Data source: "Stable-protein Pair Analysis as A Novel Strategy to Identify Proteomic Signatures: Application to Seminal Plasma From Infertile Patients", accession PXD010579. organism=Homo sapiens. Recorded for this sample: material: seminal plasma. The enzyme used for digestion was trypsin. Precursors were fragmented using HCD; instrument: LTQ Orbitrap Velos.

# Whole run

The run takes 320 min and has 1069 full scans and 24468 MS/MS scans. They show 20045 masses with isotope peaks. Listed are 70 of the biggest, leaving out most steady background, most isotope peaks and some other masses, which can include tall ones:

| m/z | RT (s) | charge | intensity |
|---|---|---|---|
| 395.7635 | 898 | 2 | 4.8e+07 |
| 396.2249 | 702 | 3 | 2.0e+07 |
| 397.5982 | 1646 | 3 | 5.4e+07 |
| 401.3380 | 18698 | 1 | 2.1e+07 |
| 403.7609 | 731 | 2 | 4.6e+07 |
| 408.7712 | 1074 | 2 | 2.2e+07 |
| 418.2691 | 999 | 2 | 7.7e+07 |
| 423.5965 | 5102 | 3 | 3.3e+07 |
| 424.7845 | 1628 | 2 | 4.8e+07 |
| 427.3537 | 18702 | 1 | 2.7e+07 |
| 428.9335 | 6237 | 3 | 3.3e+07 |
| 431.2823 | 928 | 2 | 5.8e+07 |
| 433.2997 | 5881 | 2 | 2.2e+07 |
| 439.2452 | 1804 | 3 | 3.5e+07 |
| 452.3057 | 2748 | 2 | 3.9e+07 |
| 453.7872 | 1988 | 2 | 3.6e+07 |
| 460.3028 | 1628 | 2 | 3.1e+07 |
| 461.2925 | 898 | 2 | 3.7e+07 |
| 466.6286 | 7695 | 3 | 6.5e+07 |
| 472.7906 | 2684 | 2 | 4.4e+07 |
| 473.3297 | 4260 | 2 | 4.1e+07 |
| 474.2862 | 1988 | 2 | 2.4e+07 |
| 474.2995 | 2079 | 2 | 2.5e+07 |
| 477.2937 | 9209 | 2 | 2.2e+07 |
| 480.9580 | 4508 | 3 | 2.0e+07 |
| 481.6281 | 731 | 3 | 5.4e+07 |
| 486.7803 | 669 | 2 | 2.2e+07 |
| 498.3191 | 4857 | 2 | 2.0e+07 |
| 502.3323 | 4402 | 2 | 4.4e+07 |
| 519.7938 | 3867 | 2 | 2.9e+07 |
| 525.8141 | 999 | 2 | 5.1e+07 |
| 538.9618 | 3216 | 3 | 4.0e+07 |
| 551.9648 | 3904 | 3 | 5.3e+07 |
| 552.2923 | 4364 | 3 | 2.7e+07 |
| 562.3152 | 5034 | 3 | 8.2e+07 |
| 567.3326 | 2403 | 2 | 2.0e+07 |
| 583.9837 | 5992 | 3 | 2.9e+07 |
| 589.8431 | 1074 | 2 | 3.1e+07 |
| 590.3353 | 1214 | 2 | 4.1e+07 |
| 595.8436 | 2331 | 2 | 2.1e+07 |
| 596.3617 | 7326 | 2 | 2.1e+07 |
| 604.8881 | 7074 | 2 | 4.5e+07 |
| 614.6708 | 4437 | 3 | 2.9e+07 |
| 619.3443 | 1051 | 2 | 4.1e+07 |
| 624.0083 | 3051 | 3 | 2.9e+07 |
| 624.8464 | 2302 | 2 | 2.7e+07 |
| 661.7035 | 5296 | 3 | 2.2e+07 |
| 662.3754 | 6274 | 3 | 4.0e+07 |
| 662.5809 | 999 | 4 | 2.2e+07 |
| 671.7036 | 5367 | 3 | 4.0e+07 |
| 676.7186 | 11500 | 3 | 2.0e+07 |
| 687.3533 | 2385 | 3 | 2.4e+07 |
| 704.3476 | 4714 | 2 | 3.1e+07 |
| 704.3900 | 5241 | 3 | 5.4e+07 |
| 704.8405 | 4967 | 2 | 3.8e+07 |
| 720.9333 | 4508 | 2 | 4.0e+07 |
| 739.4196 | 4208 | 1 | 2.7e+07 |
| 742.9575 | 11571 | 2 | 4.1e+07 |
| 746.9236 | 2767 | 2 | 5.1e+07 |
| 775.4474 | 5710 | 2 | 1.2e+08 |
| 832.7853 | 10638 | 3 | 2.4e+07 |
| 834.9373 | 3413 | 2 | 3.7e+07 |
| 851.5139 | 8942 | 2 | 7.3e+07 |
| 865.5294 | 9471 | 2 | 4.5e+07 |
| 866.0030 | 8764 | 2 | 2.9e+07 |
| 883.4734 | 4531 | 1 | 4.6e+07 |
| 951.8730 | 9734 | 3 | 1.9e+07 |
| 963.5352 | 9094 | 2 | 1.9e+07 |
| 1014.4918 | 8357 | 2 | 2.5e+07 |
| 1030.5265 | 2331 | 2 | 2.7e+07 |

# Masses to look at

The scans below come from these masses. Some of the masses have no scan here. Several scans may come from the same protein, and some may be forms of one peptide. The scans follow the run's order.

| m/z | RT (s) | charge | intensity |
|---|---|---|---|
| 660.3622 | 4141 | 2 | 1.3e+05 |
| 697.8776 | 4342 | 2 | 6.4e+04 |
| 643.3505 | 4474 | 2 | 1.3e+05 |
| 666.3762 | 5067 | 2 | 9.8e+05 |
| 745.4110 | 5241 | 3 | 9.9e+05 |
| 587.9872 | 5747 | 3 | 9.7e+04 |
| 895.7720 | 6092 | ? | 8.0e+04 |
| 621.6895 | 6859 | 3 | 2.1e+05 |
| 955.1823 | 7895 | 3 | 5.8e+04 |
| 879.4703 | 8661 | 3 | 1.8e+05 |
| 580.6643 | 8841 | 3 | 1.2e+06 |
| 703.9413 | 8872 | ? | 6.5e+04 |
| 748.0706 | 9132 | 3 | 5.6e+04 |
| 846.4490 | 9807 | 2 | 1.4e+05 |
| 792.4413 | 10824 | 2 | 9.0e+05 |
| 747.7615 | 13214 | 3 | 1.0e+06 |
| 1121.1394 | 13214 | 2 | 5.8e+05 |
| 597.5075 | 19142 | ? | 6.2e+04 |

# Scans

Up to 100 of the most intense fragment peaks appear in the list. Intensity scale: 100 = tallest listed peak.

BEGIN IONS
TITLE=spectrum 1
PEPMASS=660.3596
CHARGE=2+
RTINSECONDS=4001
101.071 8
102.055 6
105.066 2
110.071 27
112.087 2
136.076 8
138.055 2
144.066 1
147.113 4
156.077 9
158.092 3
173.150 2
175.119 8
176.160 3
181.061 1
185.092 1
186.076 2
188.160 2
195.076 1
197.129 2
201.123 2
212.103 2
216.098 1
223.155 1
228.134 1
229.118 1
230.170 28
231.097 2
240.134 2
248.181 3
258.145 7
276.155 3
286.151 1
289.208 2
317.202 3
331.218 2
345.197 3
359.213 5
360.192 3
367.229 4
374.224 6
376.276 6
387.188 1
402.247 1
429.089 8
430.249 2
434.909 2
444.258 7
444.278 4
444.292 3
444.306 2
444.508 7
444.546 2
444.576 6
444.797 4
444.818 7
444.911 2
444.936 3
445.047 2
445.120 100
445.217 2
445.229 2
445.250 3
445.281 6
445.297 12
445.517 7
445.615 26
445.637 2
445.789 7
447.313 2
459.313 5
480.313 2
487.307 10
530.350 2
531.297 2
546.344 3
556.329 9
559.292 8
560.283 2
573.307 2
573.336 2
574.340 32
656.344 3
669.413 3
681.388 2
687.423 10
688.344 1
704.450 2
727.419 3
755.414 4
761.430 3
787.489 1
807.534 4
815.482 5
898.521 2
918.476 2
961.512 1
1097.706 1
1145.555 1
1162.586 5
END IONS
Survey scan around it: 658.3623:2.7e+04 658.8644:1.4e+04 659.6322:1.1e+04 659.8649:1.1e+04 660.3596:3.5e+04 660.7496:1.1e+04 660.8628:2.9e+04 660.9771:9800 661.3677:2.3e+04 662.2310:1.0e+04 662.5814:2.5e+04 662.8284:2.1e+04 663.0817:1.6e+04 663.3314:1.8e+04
Candidate sequences:
#1 [TMT6plex]-EAEPVYVQR [likely]
From: Zinc-alpha-2-glycoprotein (AZGP1, P25311), if the peptide is right
Fragment assignments:
y1	175.119
y3	402.247
y6	761.430
y8	961.512
b1	359.213
b2	430.249
b3	559.292
b4	656.344
b5	755.414
b6	918.476
y1-NH3	158.092
y2-NH3	286.151
a1	331.218
a3	531.297
a5	727.419
Imm-Q	101.071
Imm-E	102.055
Imm-R-NH3	112.087
Imm-Y	136.076
intact tag	230.170

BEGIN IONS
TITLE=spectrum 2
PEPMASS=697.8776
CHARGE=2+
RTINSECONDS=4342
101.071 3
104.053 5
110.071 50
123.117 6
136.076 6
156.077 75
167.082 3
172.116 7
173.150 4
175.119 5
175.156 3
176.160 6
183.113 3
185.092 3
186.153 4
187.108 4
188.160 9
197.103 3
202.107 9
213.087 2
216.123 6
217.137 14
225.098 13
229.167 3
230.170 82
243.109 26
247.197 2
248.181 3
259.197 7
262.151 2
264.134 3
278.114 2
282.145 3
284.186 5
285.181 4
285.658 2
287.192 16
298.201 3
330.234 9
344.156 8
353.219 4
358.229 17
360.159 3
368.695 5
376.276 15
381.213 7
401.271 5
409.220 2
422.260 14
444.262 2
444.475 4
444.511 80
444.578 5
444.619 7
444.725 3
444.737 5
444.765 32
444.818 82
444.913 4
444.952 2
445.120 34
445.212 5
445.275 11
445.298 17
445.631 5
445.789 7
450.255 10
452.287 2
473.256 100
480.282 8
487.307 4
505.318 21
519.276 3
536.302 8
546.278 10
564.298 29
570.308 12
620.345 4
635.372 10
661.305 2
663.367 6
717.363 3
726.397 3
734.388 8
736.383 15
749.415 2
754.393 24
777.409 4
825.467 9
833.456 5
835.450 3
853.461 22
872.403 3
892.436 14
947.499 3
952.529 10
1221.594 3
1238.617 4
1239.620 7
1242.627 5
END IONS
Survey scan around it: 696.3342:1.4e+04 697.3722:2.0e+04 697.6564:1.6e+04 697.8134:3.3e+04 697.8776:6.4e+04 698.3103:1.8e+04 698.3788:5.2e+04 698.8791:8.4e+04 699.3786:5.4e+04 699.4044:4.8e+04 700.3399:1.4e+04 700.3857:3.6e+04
Candidate sequences:
#1 [TMT6plex]-QDPPSVVVTSH [near certain]
From: Zinc-alpha-2-glycoprotein (AZGP1, P25311)
Fragment assignments:
y1	156.077
y2	243.109
y3	344.156
b1	358.229
b2	473.256
b3	570.308
b5	754.393
b6	853.461
b7	952.529
y2-H2O	225.098
b5-H2O	736.383
b6-H2O	835.450
a1	330.234
a5	726.397
a6	825.467
internal PPS-H2O	264.134
internal PPS	282.145
internal PPSV	381.213
internal PPSVV	480.282
Imm-Q	101.071
Imm-H	110.071
intact tag	230.170

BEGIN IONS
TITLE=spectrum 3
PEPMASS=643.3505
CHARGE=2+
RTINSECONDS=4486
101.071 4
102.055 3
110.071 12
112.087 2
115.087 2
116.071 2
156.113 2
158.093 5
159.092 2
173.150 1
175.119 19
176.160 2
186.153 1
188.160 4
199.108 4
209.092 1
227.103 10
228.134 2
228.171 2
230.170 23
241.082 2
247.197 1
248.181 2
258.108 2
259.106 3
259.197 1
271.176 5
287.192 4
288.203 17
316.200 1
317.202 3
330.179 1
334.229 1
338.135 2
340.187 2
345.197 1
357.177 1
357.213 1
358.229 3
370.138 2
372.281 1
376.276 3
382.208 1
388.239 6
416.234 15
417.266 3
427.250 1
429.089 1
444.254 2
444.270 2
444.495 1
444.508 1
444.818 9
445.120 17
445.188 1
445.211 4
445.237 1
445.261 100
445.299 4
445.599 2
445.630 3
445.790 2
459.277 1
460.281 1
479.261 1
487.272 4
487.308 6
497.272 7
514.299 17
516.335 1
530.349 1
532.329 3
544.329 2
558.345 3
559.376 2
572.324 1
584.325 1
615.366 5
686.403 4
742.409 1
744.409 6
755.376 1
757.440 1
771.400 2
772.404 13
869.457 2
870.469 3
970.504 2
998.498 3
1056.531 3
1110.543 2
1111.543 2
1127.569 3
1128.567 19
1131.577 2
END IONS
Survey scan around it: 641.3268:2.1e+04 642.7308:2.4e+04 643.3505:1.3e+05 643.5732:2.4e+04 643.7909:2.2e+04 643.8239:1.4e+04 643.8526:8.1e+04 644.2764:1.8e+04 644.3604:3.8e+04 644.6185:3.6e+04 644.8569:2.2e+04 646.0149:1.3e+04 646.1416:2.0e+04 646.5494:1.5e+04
Candidate sequences:
#1 [TMT6plex]-GEVQEPELR [near certain]
From: Zinc-alpha-2-glycoprotein (AZGP1, P25311)
Fragment assignments:
y1	175.119
y2	288.203
y4	514.299
y6	771.400
y7	870.469
b1	287.192
b2	416.234
b5	772.404
b6	869.457
b7	998.498
y1-NH3	158.093
y2-NH3	271.176
y4-NH3	497.272
b5-NH3	755.376
a1	259.197
a2	388.239
a3	487.308
a5	744.409
a7	970.504
internal PEL	340.187
internal EVQ	357.177
Imm-Q	101.071
Imm-E	102.055
Imm-R-NH3	112.087
intact tag	230.170

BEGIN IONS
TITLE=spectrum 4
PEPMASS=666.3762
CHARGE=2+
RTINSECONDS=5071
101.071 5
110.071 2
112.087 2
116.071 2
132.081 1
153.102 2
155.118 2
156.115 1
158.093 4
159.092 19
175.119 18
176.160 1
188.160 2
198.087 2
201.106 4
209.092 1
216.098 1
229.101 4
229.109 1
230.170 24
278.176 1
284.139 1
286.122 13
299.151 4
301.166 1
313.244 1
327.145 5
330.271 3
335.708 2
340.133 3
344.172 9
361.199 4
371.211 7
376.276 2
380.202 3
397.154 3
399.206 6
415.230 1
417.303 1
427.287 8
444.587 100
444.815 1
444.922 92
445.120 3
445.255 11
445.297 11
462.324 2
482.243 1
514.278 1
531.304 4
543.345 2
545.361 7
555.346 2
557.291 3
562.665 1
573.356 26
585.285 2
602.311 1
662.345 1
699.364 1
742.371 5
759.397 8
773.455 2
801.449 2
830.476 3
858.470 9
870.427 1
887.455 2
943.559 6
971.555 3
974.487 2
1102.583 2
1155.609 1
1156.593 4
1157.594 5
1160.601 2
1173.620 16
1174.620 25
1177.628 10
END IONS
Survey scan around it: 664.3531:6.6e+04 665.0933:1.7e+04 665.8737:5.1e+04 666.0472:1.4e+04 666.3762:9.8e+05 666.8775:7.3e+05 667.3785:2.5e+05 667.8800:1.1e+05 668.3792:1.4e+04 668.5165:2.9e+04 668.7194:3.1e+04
Candidate sequences:
#1 K[TMT6plex]SQPMGLWR [likely]
#2 [TMT6plex]-KSQPMGLWR [long shot]
The site of the modification is ambiguous.
From: Zinc-alpha-2-glycoprotein (AZGP1, P25311)
Fragment assignments, taking the likeliest candidate:
y1	175.119
y2	361.199
y4	531.304
y5	662.345
y6	759.397
y6++	380.202
y7	887.455
y8	974.487
b2	445.297
b3	573.356
b4++	335.708
b5	801.449
b6	858.470
b7	971.555
y1-NH3	158.093
y2-NH3	344.172
y4-NH3	514.278
y6-NH3	742.371
y7-NH3	870.427
b2-H2O	427.287
b3-H2O	555.346
a1	330.271
a2	417.303
a3	545.361
a5	773.455
a6	830.476
a7	943.559
internal PMG	286.122
internal PMGL	399.206
internal PMGLW	585.285
Imm-Q	101.071
Imm-R-NH3	112.087
Imm-W	159.092
intact tag	230.170

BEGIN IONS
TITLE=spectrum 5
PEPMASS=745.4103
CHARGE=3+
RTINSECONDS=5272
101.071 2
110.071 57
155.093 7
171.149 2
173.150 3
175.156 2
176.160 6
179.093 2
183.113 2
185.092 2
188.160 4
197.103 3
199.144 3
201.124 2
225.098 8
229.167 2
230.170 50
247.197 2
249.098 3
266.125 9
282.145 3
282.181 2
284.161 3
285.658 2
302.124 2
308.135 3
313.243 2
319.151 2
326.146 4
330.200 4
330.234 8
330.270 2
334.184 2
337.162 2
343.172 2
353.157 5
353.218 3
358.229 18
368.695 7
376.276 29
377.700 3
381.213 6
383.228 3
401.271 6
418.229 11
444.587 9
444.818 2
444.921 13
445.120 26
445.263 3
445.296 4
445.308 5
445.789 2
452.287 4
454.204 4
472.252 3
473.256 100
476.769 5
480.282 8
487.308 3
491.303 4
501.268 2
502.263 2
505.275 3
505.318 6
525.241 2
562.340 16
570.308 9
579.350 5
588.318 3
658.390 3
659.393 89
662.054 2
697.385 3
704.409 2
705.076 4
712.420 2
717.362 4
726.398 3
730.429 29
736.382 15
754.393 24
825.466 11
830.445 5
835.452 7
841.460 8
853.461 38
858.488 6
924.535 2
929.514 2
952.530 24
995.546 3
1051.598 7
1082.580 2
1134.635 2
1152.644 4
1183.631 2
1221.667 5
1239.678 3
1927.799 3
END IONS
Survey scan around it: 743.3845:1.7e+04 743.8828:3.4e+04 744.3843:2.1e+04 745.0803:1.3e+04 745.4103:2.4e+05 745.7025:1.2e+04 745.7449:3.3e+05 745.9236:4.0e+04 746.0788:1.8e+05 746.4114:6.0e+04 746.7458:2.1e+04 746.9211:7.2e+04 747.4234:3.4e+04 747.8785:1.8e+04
Compared with scan 2, this peptide measures about 839.47 Da heavier. Shared peaks include that scan's b1, b2, b3, b5, b6 and b7. Shifted by that mass: scan 2's y1 to 995.546 (y7 here), y2 to 1082.580 (y8 here), y3 to 1183.631 (y9 here).
Candidate sequences:
#1 [TMT6plex]-QDPPSVVVTSHQAPGEK[TMT6plex] [near certain]
From: Zinc-alpha-2-glycoprotein (AZGP1, P25311)
Fragment assignments:
y1	376.276
y2	505.318
y3	562.340
y4	659.393
y4++	330.200
y5	730.429
y6	858.488
y7	995.546
y8	1082.580
y9	1183.631
b1	358.229
b2	473.256
b3	570.308
b5	754.393
b6	853.461
b7	952.530
b8	1051.598
b9	1152.644
b10	1239.678
y2-H2O	487.308
y5-H2O	712.420
y6-NH3	841.460
b5-H2O	736.382
b6-H2O	835.452
b9-H2O	1134.635
b10-H2O	1221.667
a1	330.234
a2	445.263
a5	726.398
a6	825.466
a7	924.535
internal VV-CO	171.149
internal VT-H2O	183.113
internal PS	185.092
internal SH-CO	197.103
internal VV	199.144
internal VT	201.124
internal SH	225.098
internal HQ	266.125
internal PPS	282.145
internal PSV	284.161
internal TSH-H2O	308.135
internal TSH	326.146
internal HQA	337.162
internal SHQ	353.157
internal PPSV	381.213
internal PSVV	383.228
internal TSHQ	454.204
internal PPSVV	480.282
internal PPSVVV	579.350
Imm-Q	101.071
Imm-H	110.071
intact tag	230.170

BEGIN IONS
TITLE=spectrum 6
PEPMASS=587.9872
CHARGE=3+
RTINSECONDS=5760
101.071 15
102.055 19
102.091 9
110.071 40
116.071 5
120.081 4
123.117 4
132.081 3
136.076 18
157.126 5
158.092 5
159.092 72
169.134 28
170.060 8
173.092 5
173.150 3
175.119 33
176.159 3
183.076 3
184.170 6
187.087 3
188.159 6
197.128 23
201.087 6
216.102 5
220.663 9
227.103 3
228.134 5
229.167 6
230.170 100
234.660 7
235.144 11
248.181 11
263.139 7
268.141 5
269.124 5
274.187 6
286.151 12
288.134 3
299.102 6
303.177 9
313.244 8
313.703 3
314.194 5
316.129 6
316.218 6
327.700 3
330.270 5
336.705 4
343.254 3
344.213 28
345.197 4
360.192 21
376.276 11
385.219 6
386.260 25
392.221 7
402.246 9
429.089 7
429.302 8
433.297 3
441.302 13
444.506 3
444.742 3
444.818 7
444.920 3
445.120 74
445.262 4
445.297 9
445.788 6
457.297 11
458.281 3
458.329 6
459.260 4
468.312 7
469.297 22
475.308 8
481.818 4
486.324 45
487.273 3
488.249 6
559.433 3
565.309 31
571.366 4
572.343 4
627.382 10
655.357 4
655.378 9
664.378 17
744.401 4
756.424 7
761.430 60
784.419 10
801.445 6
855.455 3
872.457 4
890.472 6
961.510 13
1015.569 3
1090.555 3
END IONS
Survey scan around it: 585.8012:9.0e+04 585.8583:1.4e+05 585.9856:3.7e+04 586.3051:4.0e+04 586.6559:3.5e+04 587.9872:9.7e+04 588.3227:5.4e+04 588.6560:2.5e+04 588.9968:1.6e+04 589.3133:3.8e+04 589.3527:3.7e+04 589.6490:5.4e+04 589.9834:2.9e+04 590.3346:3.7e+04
Candidate sequences:
#1 QK[TMT6plex]WEAEPVYVQR [near certain]
From: Zinc-alpha-2-glycoprotein (AZGP1, P25311)
Fragment assignments:
y1	175.119
y2	303.177
y3	402.246
y4	565.309
y5	664.378
y6	761.430
y7	890.472
y8	961.510
y9	1090.555
b2	486.324
b3++	336.705
b4	801.445
y1-NH3	158.092
y2-NH3	286.151
y3-NH3	385.219
y6-NH3	744.401
y7-H2O	872.457
b2-H2O	468.312
b2-NH3	469.297
b2-H2O++	234.660
b3-NH3	655.378
b3-H2O++	327.700
b4-NH3	784.419
b4-H2O++	392.221
b5-NH3	855.455
a1	101.071
a2	458.329
internal PVY	360.192
internal PVYV	459.260
Imm-E	102.055
Imm-Y	136.076
Imm-W	159.092
intact tag	230.170

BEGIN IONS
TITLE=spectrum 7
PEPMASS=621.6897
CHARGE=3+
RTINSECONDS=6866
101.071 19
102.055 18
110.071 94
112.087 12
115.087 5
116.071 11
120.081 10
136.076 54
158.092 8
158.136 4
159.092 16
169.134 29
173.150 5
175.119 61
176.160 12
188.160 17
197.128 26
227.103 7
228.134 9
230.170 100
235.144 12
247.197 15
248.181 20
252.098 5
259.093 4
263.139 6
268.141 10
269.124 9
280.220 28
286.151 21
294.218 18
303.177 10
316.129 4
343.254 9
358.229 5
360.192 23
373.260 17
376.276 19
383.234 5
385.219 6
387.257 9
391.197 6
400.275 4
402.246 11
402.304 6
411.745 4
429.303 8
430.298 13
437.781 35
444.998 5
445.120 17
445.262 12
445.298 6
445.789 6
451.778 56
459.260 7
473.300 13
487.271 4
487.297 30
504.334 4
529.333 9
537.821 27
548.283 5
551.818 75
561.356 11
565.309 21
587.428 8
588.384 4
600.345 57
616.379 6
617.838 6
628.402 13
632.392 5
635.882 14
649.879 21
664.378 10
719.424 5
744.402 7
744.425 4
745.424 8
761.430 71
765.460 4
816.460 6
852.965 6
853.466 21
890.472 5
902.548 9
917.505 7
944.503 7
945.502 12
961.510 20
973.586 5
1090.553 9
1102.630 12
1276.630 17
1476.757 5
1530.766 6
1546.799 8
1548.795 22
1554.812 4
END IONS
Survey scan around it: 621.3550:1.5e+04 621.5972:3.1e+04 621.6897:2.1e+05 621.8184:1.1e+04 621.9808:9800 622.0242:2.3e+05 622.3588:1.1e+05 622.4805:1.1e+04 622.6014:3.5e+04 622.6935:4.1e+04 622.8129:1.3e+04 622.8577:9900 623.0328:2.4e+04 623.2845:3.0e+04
Compared with scan 6, the neutral mass is about 101.11 Da heavier. The peaks in common include that scan's y2, y3, y4, y5, y6, y7, y8 and y9. Moved by the same mass, divided by the ion's charge: that scan's b2 to 587.428 (b1 here), b3++ to 387.257 (b2++ here), b4 to 902.548 (b3 here).
Candidate sequences:
#1 [TMT6plex]-K[TMT6plex]WEAEPVYVQR [near certain]
From: Zinc-alpha-2-glycoprotein (AZGP1, P25311)
Fragment assignments:
y1	175.119
y2	303.177
y3	402.246
y4	565.309
y5	664.378
y6	761.430
y7	890.472
y8	961.510
y9	1090.553
y10	1276.630
b1	587.428
b1++	294.218
b2++	387.257
b3	902.548
b3++	451.778
b4	973.586
b4++	487.297
b5	1102.630
b5++	551.818
b6++	600.345
b7++	649.879
y1-NH3	158.092
y2-NH3	286.151
y3-NH3	385.219
y4-NH3	548.283
y6-NH3	744.402
internal PV-CO	169.134
internal PV	197.128
internal EP	227.103
internal VQ	228.134
internal VY-CO	235.144
internal VY	263.139
internal WE	316.129
internal PVY	360.192
internal YVQ	391.197
internal PVYV	459.260
Imm-Q	101.071
Imm-E	102.055
Imm-R-NH3	112.087
Imm-Y	136.076
Imm-W	159.092
intact tag	230.170

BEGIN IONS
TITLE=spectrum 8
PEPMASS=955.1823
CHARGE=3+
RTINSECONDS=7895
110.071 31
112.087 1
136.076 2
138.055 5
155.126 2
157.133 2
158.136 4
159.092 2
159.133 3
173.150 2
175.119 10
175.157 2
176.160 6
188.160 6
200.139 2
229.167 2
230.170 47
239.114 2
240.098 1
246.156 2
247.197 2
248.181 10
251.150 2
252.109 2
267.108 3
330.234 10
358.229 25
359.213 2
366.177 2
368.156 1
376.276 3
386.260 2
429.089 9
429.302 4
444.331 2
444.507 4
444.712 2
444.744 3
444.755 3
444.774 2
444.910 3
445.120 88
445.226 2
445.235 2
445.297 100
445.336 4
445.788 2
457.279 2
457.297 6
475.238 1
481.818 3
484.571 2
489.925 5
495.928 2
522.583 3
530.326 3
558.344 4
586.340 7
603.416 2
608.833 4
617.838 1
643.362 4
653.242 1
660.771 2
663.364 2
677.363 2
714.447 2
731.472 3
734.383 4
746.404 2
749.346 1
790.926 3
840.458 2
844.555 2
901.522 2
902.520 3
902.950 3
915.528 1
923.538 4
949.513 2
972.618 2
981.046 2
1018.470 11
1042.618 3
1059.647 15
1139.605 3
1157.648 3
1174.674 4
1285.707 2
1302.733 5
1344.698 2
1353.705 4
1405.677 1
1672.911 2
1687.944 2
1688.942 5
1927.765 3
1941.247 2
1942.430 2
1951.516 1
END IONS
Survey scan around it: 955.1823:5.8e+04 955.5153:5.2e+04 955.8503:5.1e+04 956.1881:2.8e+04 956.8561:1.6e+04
Candidate sequences:
#1 [TMT6plex]-QVEGMEDWK[TMT6plex]QDSQLQK[TMT6plex]AR [near certain]
From: Zinc-alpha-2-glycoprotein (AZGP1, P25311)
Fragment assignments:
y1	175.119
y2	246.156
y3	603.416
y4	731.472
y5	844.555
y6	972.618
y7	1059.647
y7++	530.326
y8	1174.674
y9	1302.733
y11++	923.538
y12++	981.046
y15++	1139.605
b1	358.229
b2	457.297
b3	586.340
b4	643.362
b7	1018.470
b11++	902.950
y4-NH3	714.447
y7-NH3	1042.618
y8-NH3	1157.648
y9-NH3	1285.707
a1	330.234
a2	429.302
a3	558.344
parent-NH3+++	949.513
Imm-R-NH3	112.087
Imm-W	159.092
intact tag	230.170

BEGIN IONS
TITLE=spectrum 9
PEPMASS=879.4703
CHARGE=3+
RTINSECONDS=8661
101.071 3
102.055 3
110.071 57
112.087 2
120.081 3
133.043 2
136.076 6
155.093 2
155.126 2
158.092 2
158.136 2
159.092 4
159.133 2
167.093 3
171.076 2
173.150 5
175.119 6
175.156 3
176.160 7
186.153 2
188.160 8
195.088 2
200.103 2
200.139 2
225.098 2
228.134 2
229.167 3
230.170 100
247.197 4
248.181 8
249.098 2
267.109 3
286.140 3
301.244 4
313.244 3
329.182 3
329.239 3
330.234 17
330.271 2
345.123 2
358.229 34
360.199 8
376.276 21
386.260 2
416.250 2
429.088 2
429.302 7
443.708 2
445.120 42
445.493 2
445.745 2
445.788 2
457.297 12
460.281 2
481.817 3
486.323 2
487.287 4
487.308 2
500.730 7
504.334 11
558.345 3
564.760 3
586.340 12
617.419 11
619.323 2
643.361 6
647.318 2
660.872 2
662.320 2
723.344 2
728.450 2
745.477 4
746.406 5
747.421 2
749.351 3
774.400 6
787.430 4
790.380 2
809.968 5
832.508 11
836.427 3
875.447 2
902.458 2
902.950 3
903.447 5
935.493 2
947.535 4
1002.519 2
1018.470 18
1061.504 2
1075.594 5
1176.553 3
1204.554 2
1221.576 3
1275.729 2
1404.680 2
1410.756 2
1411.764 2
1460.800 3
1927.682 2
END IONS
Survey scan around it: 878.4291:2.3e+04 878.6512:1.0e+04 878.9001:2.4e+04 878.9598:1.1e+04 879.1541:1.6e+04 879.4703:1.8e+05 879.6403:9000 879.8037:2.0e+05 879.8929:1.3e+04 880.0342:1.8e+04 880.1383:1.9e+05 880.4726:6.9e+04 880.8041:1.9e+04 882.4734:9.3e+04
Relative to scan 8, the neutral mass is about 227.14 Da lighter. Recurring here: that scan's b1, b2, b3, b4, b7 and b11++. Shifted by that mass: scan 8's y3 to 376.276 (y1 here), y4 to 504.334 (y2 here), y5 to 617.419 (y3 here), y6 to 745.477 (y4 here), y7 to 832.508 (y5 here).
Candidate sequences:
#1 [TMT6plex]-QVEGMEDWK[TMT6plex]QDSQLQK[TMT6plex] [near certain]
From: Zinc-alpha-2-glycoprotein (AZGP1, P25311)
Fragment assignments:
y1	376.276
y2	504.334
y3	617.419
y4	745.477
y5	832.508
y6	947.535
y7	1075.594
y9++	809.968
b1	358.229
b2	457.297
b3	586.340
b4	643.361
b5	774.400
b6	903.447
b7	1018.470
b8	1204.554
b11++	902.950
y2-H2O	486.323
y2-NH3	487.308
y4-NH3	728.450
b10-H2O++	836.427
a1	330.234
a2	429.302
a3	558.345
a5	746.406
a6	875.447
a8	1176.553
internal VEG	286.140
internal SQL	329.182
internal DWK[TMT6plex]Q	787.430
Imm-Q	101.071
Imm-E	102.055
Imm-W	159.092
intact tag	230.170

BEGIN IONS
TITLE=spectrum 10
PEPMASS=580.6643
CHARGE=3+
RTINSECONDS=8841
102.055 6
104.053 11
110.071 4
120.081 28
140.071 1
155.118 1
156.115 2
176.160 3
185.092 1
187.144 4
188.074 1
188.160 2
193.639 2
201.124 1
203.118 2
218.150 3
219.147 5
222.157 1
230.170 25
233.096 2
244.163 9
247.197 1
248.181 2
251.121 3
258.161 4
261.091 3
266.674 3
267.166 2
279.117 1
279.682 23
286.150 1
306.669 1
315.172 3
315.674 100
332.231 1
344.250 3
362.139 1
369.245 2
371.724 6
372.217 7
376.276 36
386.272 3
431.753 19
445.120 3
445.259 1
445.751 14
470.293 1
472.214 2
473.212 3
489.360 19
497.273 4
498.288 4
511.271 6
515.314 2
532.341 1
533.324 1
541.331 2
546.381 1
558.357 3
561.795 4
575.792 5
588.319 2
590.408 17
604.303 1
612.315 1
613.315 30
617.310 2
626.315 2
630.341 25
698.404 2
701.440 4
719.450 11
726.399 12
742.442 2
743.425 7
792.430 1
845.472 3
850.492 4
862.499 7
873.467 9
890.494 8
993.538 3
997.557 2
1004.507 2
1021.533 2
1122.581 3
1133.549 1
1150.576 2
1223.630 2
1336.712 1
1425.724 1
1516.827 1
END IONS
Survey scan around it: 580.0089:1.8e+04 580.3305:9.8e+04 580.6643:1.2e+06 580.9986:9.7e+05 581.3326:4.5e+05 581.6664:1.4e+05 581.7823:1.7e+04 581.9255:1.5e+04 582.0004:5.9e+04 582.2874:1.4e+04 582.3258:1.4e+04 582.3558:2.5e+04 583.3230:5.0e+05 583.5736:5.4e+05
Candidate sequences:
#1 [TMT6plex]-REDIFMETLK[TMT6plex] [near certain]
From: Zinc-alpha-2-glycoprotein (AZGP1, P25311)
Fragment assignments:
y1	376.276
y2	489.360
y3	590.408
y4	719.450
y5	850.492
y6	997.557
b1	386.272
b1++	193.639
b2	515.314
b2++	258.161
b3	630.341
b3++	315.674
b4	743.425
b4++	372.217
b5	890.494
b5++	445.751
b6	1021.533
b6++	511.271
b7	1150.576
b7++	575.792
b8++	626.315
y4-H2O	701.440
y9-H2O	1336.712
b2-NH3	498.288
b3-NH3	613.315
b3-H2O++	306.669
b4-NH3	726.399
b5-NH3	873.467
b6-NH3	1004.507
b7-NH3	1133.549
b8-H2O++	617.310
a5	862.499
a6	993.538
a7	1122.581
internal ME-CO	233.096
internal FM-CO	251.121
internal ME	261.091
internal FM	279.117
internal MET	362.139
Imm-E	102.055
Imm-M	104.053
Imm-F	120.081
intact tag	230.170

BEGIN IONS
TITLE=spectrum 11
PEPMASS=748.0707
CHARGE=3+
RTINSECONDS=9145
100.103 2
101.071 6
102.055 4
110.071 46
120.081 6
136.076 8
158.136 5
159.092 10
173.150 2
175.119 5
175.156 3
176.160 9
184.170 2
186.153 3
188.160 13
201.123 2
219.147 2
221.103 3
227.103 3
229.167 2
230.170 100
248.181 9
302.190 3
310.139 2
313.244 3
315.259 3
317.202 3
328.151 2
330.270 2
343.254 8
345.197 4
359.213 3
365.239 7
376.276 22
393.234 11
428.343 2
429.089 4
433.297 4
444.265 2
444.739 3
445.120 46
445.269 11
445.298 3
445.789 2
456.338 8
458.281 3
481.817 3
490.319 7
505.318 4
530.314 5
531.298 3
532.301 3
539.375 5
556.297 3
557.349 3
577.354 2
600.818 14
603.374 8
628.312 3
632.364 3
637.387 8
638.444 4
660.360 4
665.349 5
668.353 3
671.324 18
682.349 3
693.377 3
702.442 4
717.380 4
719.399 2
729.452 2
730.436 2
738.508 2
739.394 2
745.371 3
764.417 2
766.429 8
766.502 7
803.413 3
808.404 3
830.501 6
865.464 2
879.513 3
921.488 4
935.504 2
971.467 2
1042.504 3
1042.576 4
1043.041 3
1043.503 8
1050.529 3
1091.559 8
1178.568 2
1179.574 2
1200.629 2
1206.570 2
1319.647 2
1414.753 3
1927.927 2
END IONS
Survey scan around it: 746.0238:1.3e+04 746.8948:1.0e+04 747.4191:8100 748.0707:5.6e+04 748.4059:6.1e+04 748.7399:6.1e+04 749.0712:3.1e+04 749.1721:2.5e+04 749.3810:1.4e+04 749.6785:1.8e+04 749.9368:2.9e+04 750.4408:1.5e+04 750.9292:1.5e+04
Candidate sequences:
#1 [TMT6plex]-YYDGK[TMT6plex]DYIEFNK[TMT6plex] [near certain]
From: Zinc-alpha-2-glycoprotein (AZGP1, P25311)
Fragment assignments:
y1	376.276
y2	490.319
y3	637.387
y4	766.429
y5	879.513
y6	1042.576
b1	393.234
b2	556.297
b3	671.324
b6	1200.629
b6++	600.818
b7++	682.349
b9++	803.413
a1	365.239
internal DGK[TMT6plex]	530.314
internal YDGK[TMT6plex]	693.377
Imm-E	102.055
Imm-F	120.081
Imm-Y	136.076
intact tag	230.170

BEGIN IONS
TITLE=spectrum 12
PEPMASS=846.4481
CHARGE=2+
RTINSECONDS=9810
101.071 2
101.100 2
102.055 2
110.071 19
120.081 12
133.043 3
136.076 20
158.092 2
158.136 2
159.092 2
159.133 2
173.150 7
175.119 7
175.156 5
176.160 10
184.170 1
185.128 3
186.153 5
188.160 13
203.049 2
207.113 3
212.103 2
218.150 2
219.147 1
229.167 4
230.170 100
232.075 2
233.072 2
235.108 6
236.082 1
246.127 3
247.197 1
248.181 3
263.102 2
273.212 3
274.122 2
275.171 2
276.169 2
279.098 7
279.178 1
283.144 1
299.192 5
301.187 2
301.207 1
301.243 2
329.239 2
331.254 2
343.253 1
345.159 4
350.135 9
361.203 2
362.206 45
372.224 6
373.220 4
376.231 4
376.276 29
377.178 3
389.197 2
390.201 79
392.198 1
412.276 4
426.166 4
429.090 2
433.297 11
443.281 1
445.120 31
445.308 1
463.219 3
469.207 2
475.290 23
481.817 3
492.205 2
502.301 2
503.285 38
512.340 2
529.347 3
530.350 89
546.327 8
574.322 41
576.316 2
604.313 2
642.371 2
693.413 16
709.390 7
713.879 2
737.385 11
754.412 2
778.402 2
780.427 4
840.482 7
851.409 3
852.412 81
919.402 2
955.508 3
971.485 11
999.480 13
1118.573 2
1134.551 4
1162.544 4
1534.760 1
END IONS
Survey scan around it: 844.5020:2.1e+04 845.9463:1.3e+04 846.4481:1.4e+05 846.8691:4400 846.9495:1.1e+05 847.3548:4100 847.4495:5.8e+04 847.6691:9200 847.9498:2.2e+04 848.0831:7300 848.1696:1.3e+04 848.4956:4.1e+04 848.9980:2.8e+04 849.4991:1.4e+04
Candidate sequences:
#1 [TMT6plex]-C[Carbamidomethyl]LAYDFYPGK[TMT6plex] [near certain]
From: Zinc-alpha-2-glycoprotein (AZGP1, P25311)
Fragment assignments:
y1	376.276
y2	433.297
y3	530.350
y4	693.413
y5	840.482
y6	955.508
y7	1118.573
b1	390.201
b2	503.285
b3	574.322
b4	737.385
b5	852.412
b6	999.480
b7	1162.544
y3-H2O	512.340
a1	362.206
a2	475.290
a3	546.327
a4	709.390
a6	971.485
a7	1134.551
internal LA	185.128
internal AY-CO	207.113
internal AY	235.108
internal DF	263.102
internal YD	279.098
internal AYD	350.135
internal YDF	426.166
internal LAYD	463.219
Imm-F	120.081
Imm-C(cam)	133.043
Imm-Y	136.076
intact tag	230.170

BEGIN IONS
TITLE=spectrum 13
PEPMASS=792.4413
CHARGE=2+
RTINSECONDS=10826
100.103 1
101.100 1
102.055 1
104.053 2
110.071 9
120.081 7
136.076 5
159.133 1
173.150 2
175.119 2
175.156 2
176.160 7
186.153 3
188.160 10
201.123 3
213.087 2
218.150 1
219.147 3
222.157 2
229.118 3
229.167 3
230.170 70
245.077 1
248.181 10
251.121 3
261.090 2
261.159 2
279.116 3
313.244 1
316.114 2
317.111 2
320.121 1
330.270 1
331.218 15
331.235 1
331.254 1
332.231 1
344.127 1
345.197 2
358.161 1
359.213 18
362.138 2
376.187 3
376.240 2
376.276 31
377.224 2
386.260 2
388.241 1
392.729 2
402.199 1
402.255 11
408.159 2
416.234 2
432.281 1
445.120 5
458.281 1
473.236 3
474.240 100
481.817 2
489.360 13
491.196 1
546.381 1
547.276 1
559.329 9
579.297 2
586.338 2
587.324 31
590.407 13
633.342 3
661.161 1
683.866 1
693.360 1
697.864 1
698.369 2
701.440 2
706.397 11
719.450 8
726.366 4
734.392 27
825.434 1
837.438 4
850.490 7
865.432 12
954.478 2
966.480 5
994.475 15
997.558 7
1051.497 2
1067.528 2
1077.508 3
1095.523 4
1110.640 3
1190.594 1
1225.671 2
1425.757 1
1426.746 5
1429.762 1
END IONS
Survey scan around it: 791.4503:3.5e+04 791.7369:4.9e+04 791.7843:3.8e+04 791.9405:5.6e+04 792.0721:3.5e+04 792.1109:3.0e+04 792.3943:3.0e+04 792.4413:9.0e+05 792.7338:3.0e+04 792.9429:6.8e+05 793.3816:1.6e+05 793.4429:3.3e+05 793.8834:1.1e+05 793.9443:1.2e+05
Compared with scan 10, the neutral mass is about 156.10 Da lighter. Recurring here: scan 10's y1, y2, y3, y4, y5 and y6. Shifted by that mass: that scan's b2 to 359.213 (b1 here), b3 to 474.240 (b2 here), b4 to 587.324 (b3 here), b5 to 734.392 (b4 here), b6 to 865.432 (b5 here).
Candidate sequences:
#1 [TMT6plex]-EDIFMETLK[TMT6plex] [near certain]
From: Zinc-alpha-2-glycoprotein (AZGP1, P25311)
Fragment assignments:
y1	376.276
y2	489.360
y3	590.407
y4	719.450
y5	850.490
y6	997.558
y7	1110.640
y8	1225.671
b1	359.213
b2	474.240
b3	587.324
b4	734.392
b5	865.432
b6	994.475
b7	1095.523
y4-H2O	701.440
b7-H2O	1077.508
b8-H2O	1190.594
a1	331.218
a3	559.329
a4	706.397
a5	837.438
a6	966.480
a7	1067.528
internal DI-CO	201.123
internal DI	229.118
internal FM-CO	251.121
internal ME	261.090
internal IF	261.159
internal FM	279.116
internal MET-H2O	344.127
internal MET	362.138
internal DIF	376.187
internal FME	408.159
Imm-E	102.055
Imm-M	104.053
Imm-F	120.081
intact tag	230.170

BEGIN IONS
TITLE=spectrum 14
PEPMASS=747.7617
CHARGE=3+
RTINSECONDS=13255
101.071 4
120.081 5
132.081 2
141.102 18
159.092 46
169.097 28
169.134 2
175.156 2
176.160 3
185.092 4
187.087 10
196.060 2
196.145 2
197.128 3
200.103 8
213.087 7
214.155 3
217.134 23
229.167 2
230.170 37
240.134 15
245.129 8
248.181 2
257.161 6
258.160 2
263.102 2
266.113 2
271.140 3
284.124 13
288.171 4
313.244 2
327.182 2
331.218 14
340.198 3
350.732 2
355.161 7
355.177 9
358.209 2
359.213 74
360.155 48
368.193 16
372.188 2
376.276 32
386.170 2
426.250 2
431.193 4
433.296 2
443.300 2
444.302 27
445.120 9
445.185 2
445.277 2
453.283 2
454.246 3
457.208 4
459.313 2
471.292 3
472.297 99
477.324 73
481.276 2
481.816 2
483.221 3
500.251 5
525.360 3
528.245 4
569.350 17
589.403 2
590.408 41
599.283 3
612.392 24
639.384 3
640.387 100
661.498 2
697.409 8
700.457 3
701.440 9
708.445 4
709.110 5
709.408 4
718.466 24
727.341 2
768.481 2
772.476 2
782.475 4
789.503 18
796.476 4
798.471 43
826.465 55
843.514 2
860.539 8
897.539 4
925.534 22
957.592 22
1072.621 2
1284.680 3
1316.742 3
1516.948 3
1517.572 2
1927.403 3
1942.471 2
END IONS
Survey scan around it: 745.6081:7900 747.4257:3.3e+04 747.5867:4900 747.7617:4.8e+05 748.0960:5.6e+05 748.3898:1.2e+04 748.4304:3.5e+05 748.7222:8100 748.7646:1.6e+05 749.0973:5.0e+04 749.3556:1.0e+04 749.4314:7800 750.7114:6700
Candidate sequences:
#1 [TMT6plex]-EIPAWVPFDPAAQITK[TMT6plex] [near certain]
From: Zinc-alpha-2-glycoprotein (AZGP1, P25311)
Fragment assignments:
y1	376.276
y2	477.324
y3	590.408
y4	718.466
y5	789.503
y6	860.539
y7	957.592
y8	1072.621
y10	1316.742
b1	359.213
b2	472.297
b3	569.350
b4	640.387
b5	826.465
b6	925.534
b9	1284.680
y2-H2O	459.313
y4-H2O	700.457
y4-NH3	701.440
y4-H2O++	350.732
y5-NH3	772.476
y6-NH3	843.514
a1	331.218
a2	444.302
a4	612.392
a5	798.471
a6	897.539
internal PA-CO	141.102
internal PA	169.097
internal VP-CO	169.134
internal DP-CO	185.092
internal VP	197.128
internal AQ	200.103
internal DP	213.087
internal PF-CO	217.134
internal PAA	240.134
internal PF	245.129
internal FD	263.102
internal AAQ	271.140
internal DPA	284.124
internal DPAA	355.161
internal PAW	355.177
internal PFD	360.155
internal PAAQ	368.193
internal FDPA	431.193
internal PAWV	454.246
internal PFDP	457.208
internal PAAQI	481.276
internal PFDPA	528.245
internal PFDPAA	599.283
Imm-Q	101.071
Imm-F	120.081
Imm-W	159.092
intact tag	230.170

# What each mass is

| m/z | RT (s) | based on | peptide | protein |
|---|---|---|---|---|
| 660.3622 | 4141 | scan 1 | [TMT6plex]-EAEPVYVQR (uncertain) | AZGP1, if the peptide is right |
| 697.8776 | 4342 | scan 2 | [TMT6plex]-QDPPSVVVTSH | AZGP1 |
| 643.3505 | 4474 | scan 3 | [TMT6plex]-GEVQEPELR | AZGP1 |
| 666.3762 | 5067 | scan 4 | K[TMT6plex]SQPMGLWR (site uncertain) | AZGP1 |
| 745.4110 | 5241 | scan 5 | [TMT6plex]-QDPPSVVVTSHQAPGEK[TMT6plex] | AZGP1 |
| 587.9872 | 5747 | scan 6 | QK[TMT6plex]WEAEPVYVQR | AZGP1 |
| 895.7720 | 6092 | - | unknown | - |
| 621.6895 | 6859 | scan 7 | [TMT6plex]-K[TMT6plex]WEAEPVYVQR | AZGP1 |
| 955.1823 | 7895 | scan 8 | [TMT6plex]-QVEGMEDWK[TMT6plex]QDSQLQK[TMT6plex]AR | AZGP1 |
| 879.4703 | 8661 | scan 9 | [TMT6plex]-QVEGMEDWK[TMT6plex]QDSQLQK[TMT6plex] | AZGP1 |
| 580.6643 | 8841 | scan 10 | [TMT6plex]-REDIFMETLK[TMT6plex] | AZGP1 |
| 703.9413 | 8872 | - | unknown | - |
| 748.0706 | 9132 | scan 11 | [TMT6plex]-YYDGK[TMT6plex]DYIEFNK[TMT6plex] | AZGP1 |
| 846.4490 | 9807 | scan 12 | [TMT6plex]-C[Carbamidomethyl]LAYDFYPGK[TMT6plex] | AZGP1 |
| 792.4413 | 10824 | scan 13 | [TMT6plex]-EDIFMETLK[TMT6plex] | AZGP1 |
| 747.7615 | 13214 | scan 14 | [TMT6plex]-EIPAWVPFDPAAQITK[TMT6plex] | AZGP1 |
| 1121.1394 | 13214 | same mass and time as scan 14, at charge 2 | [TMT6plex]-EIPAWVPFDPAAQITK[TMT6plex] | AZGP1 |
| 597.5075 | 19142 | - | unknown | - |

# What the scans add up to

- Scans 2, 3, 4, 5, 6, 7, 8, 9, 10, 11, 12, 13 and 14: 13 peptides of Zinc-alpha-2-glycoprotein (AZGP1, P25311). These scans cover residues 67-102, 138-177, 204-220, 225-234 and 243-251 of its 298 residues. Scan 1 may belong here too.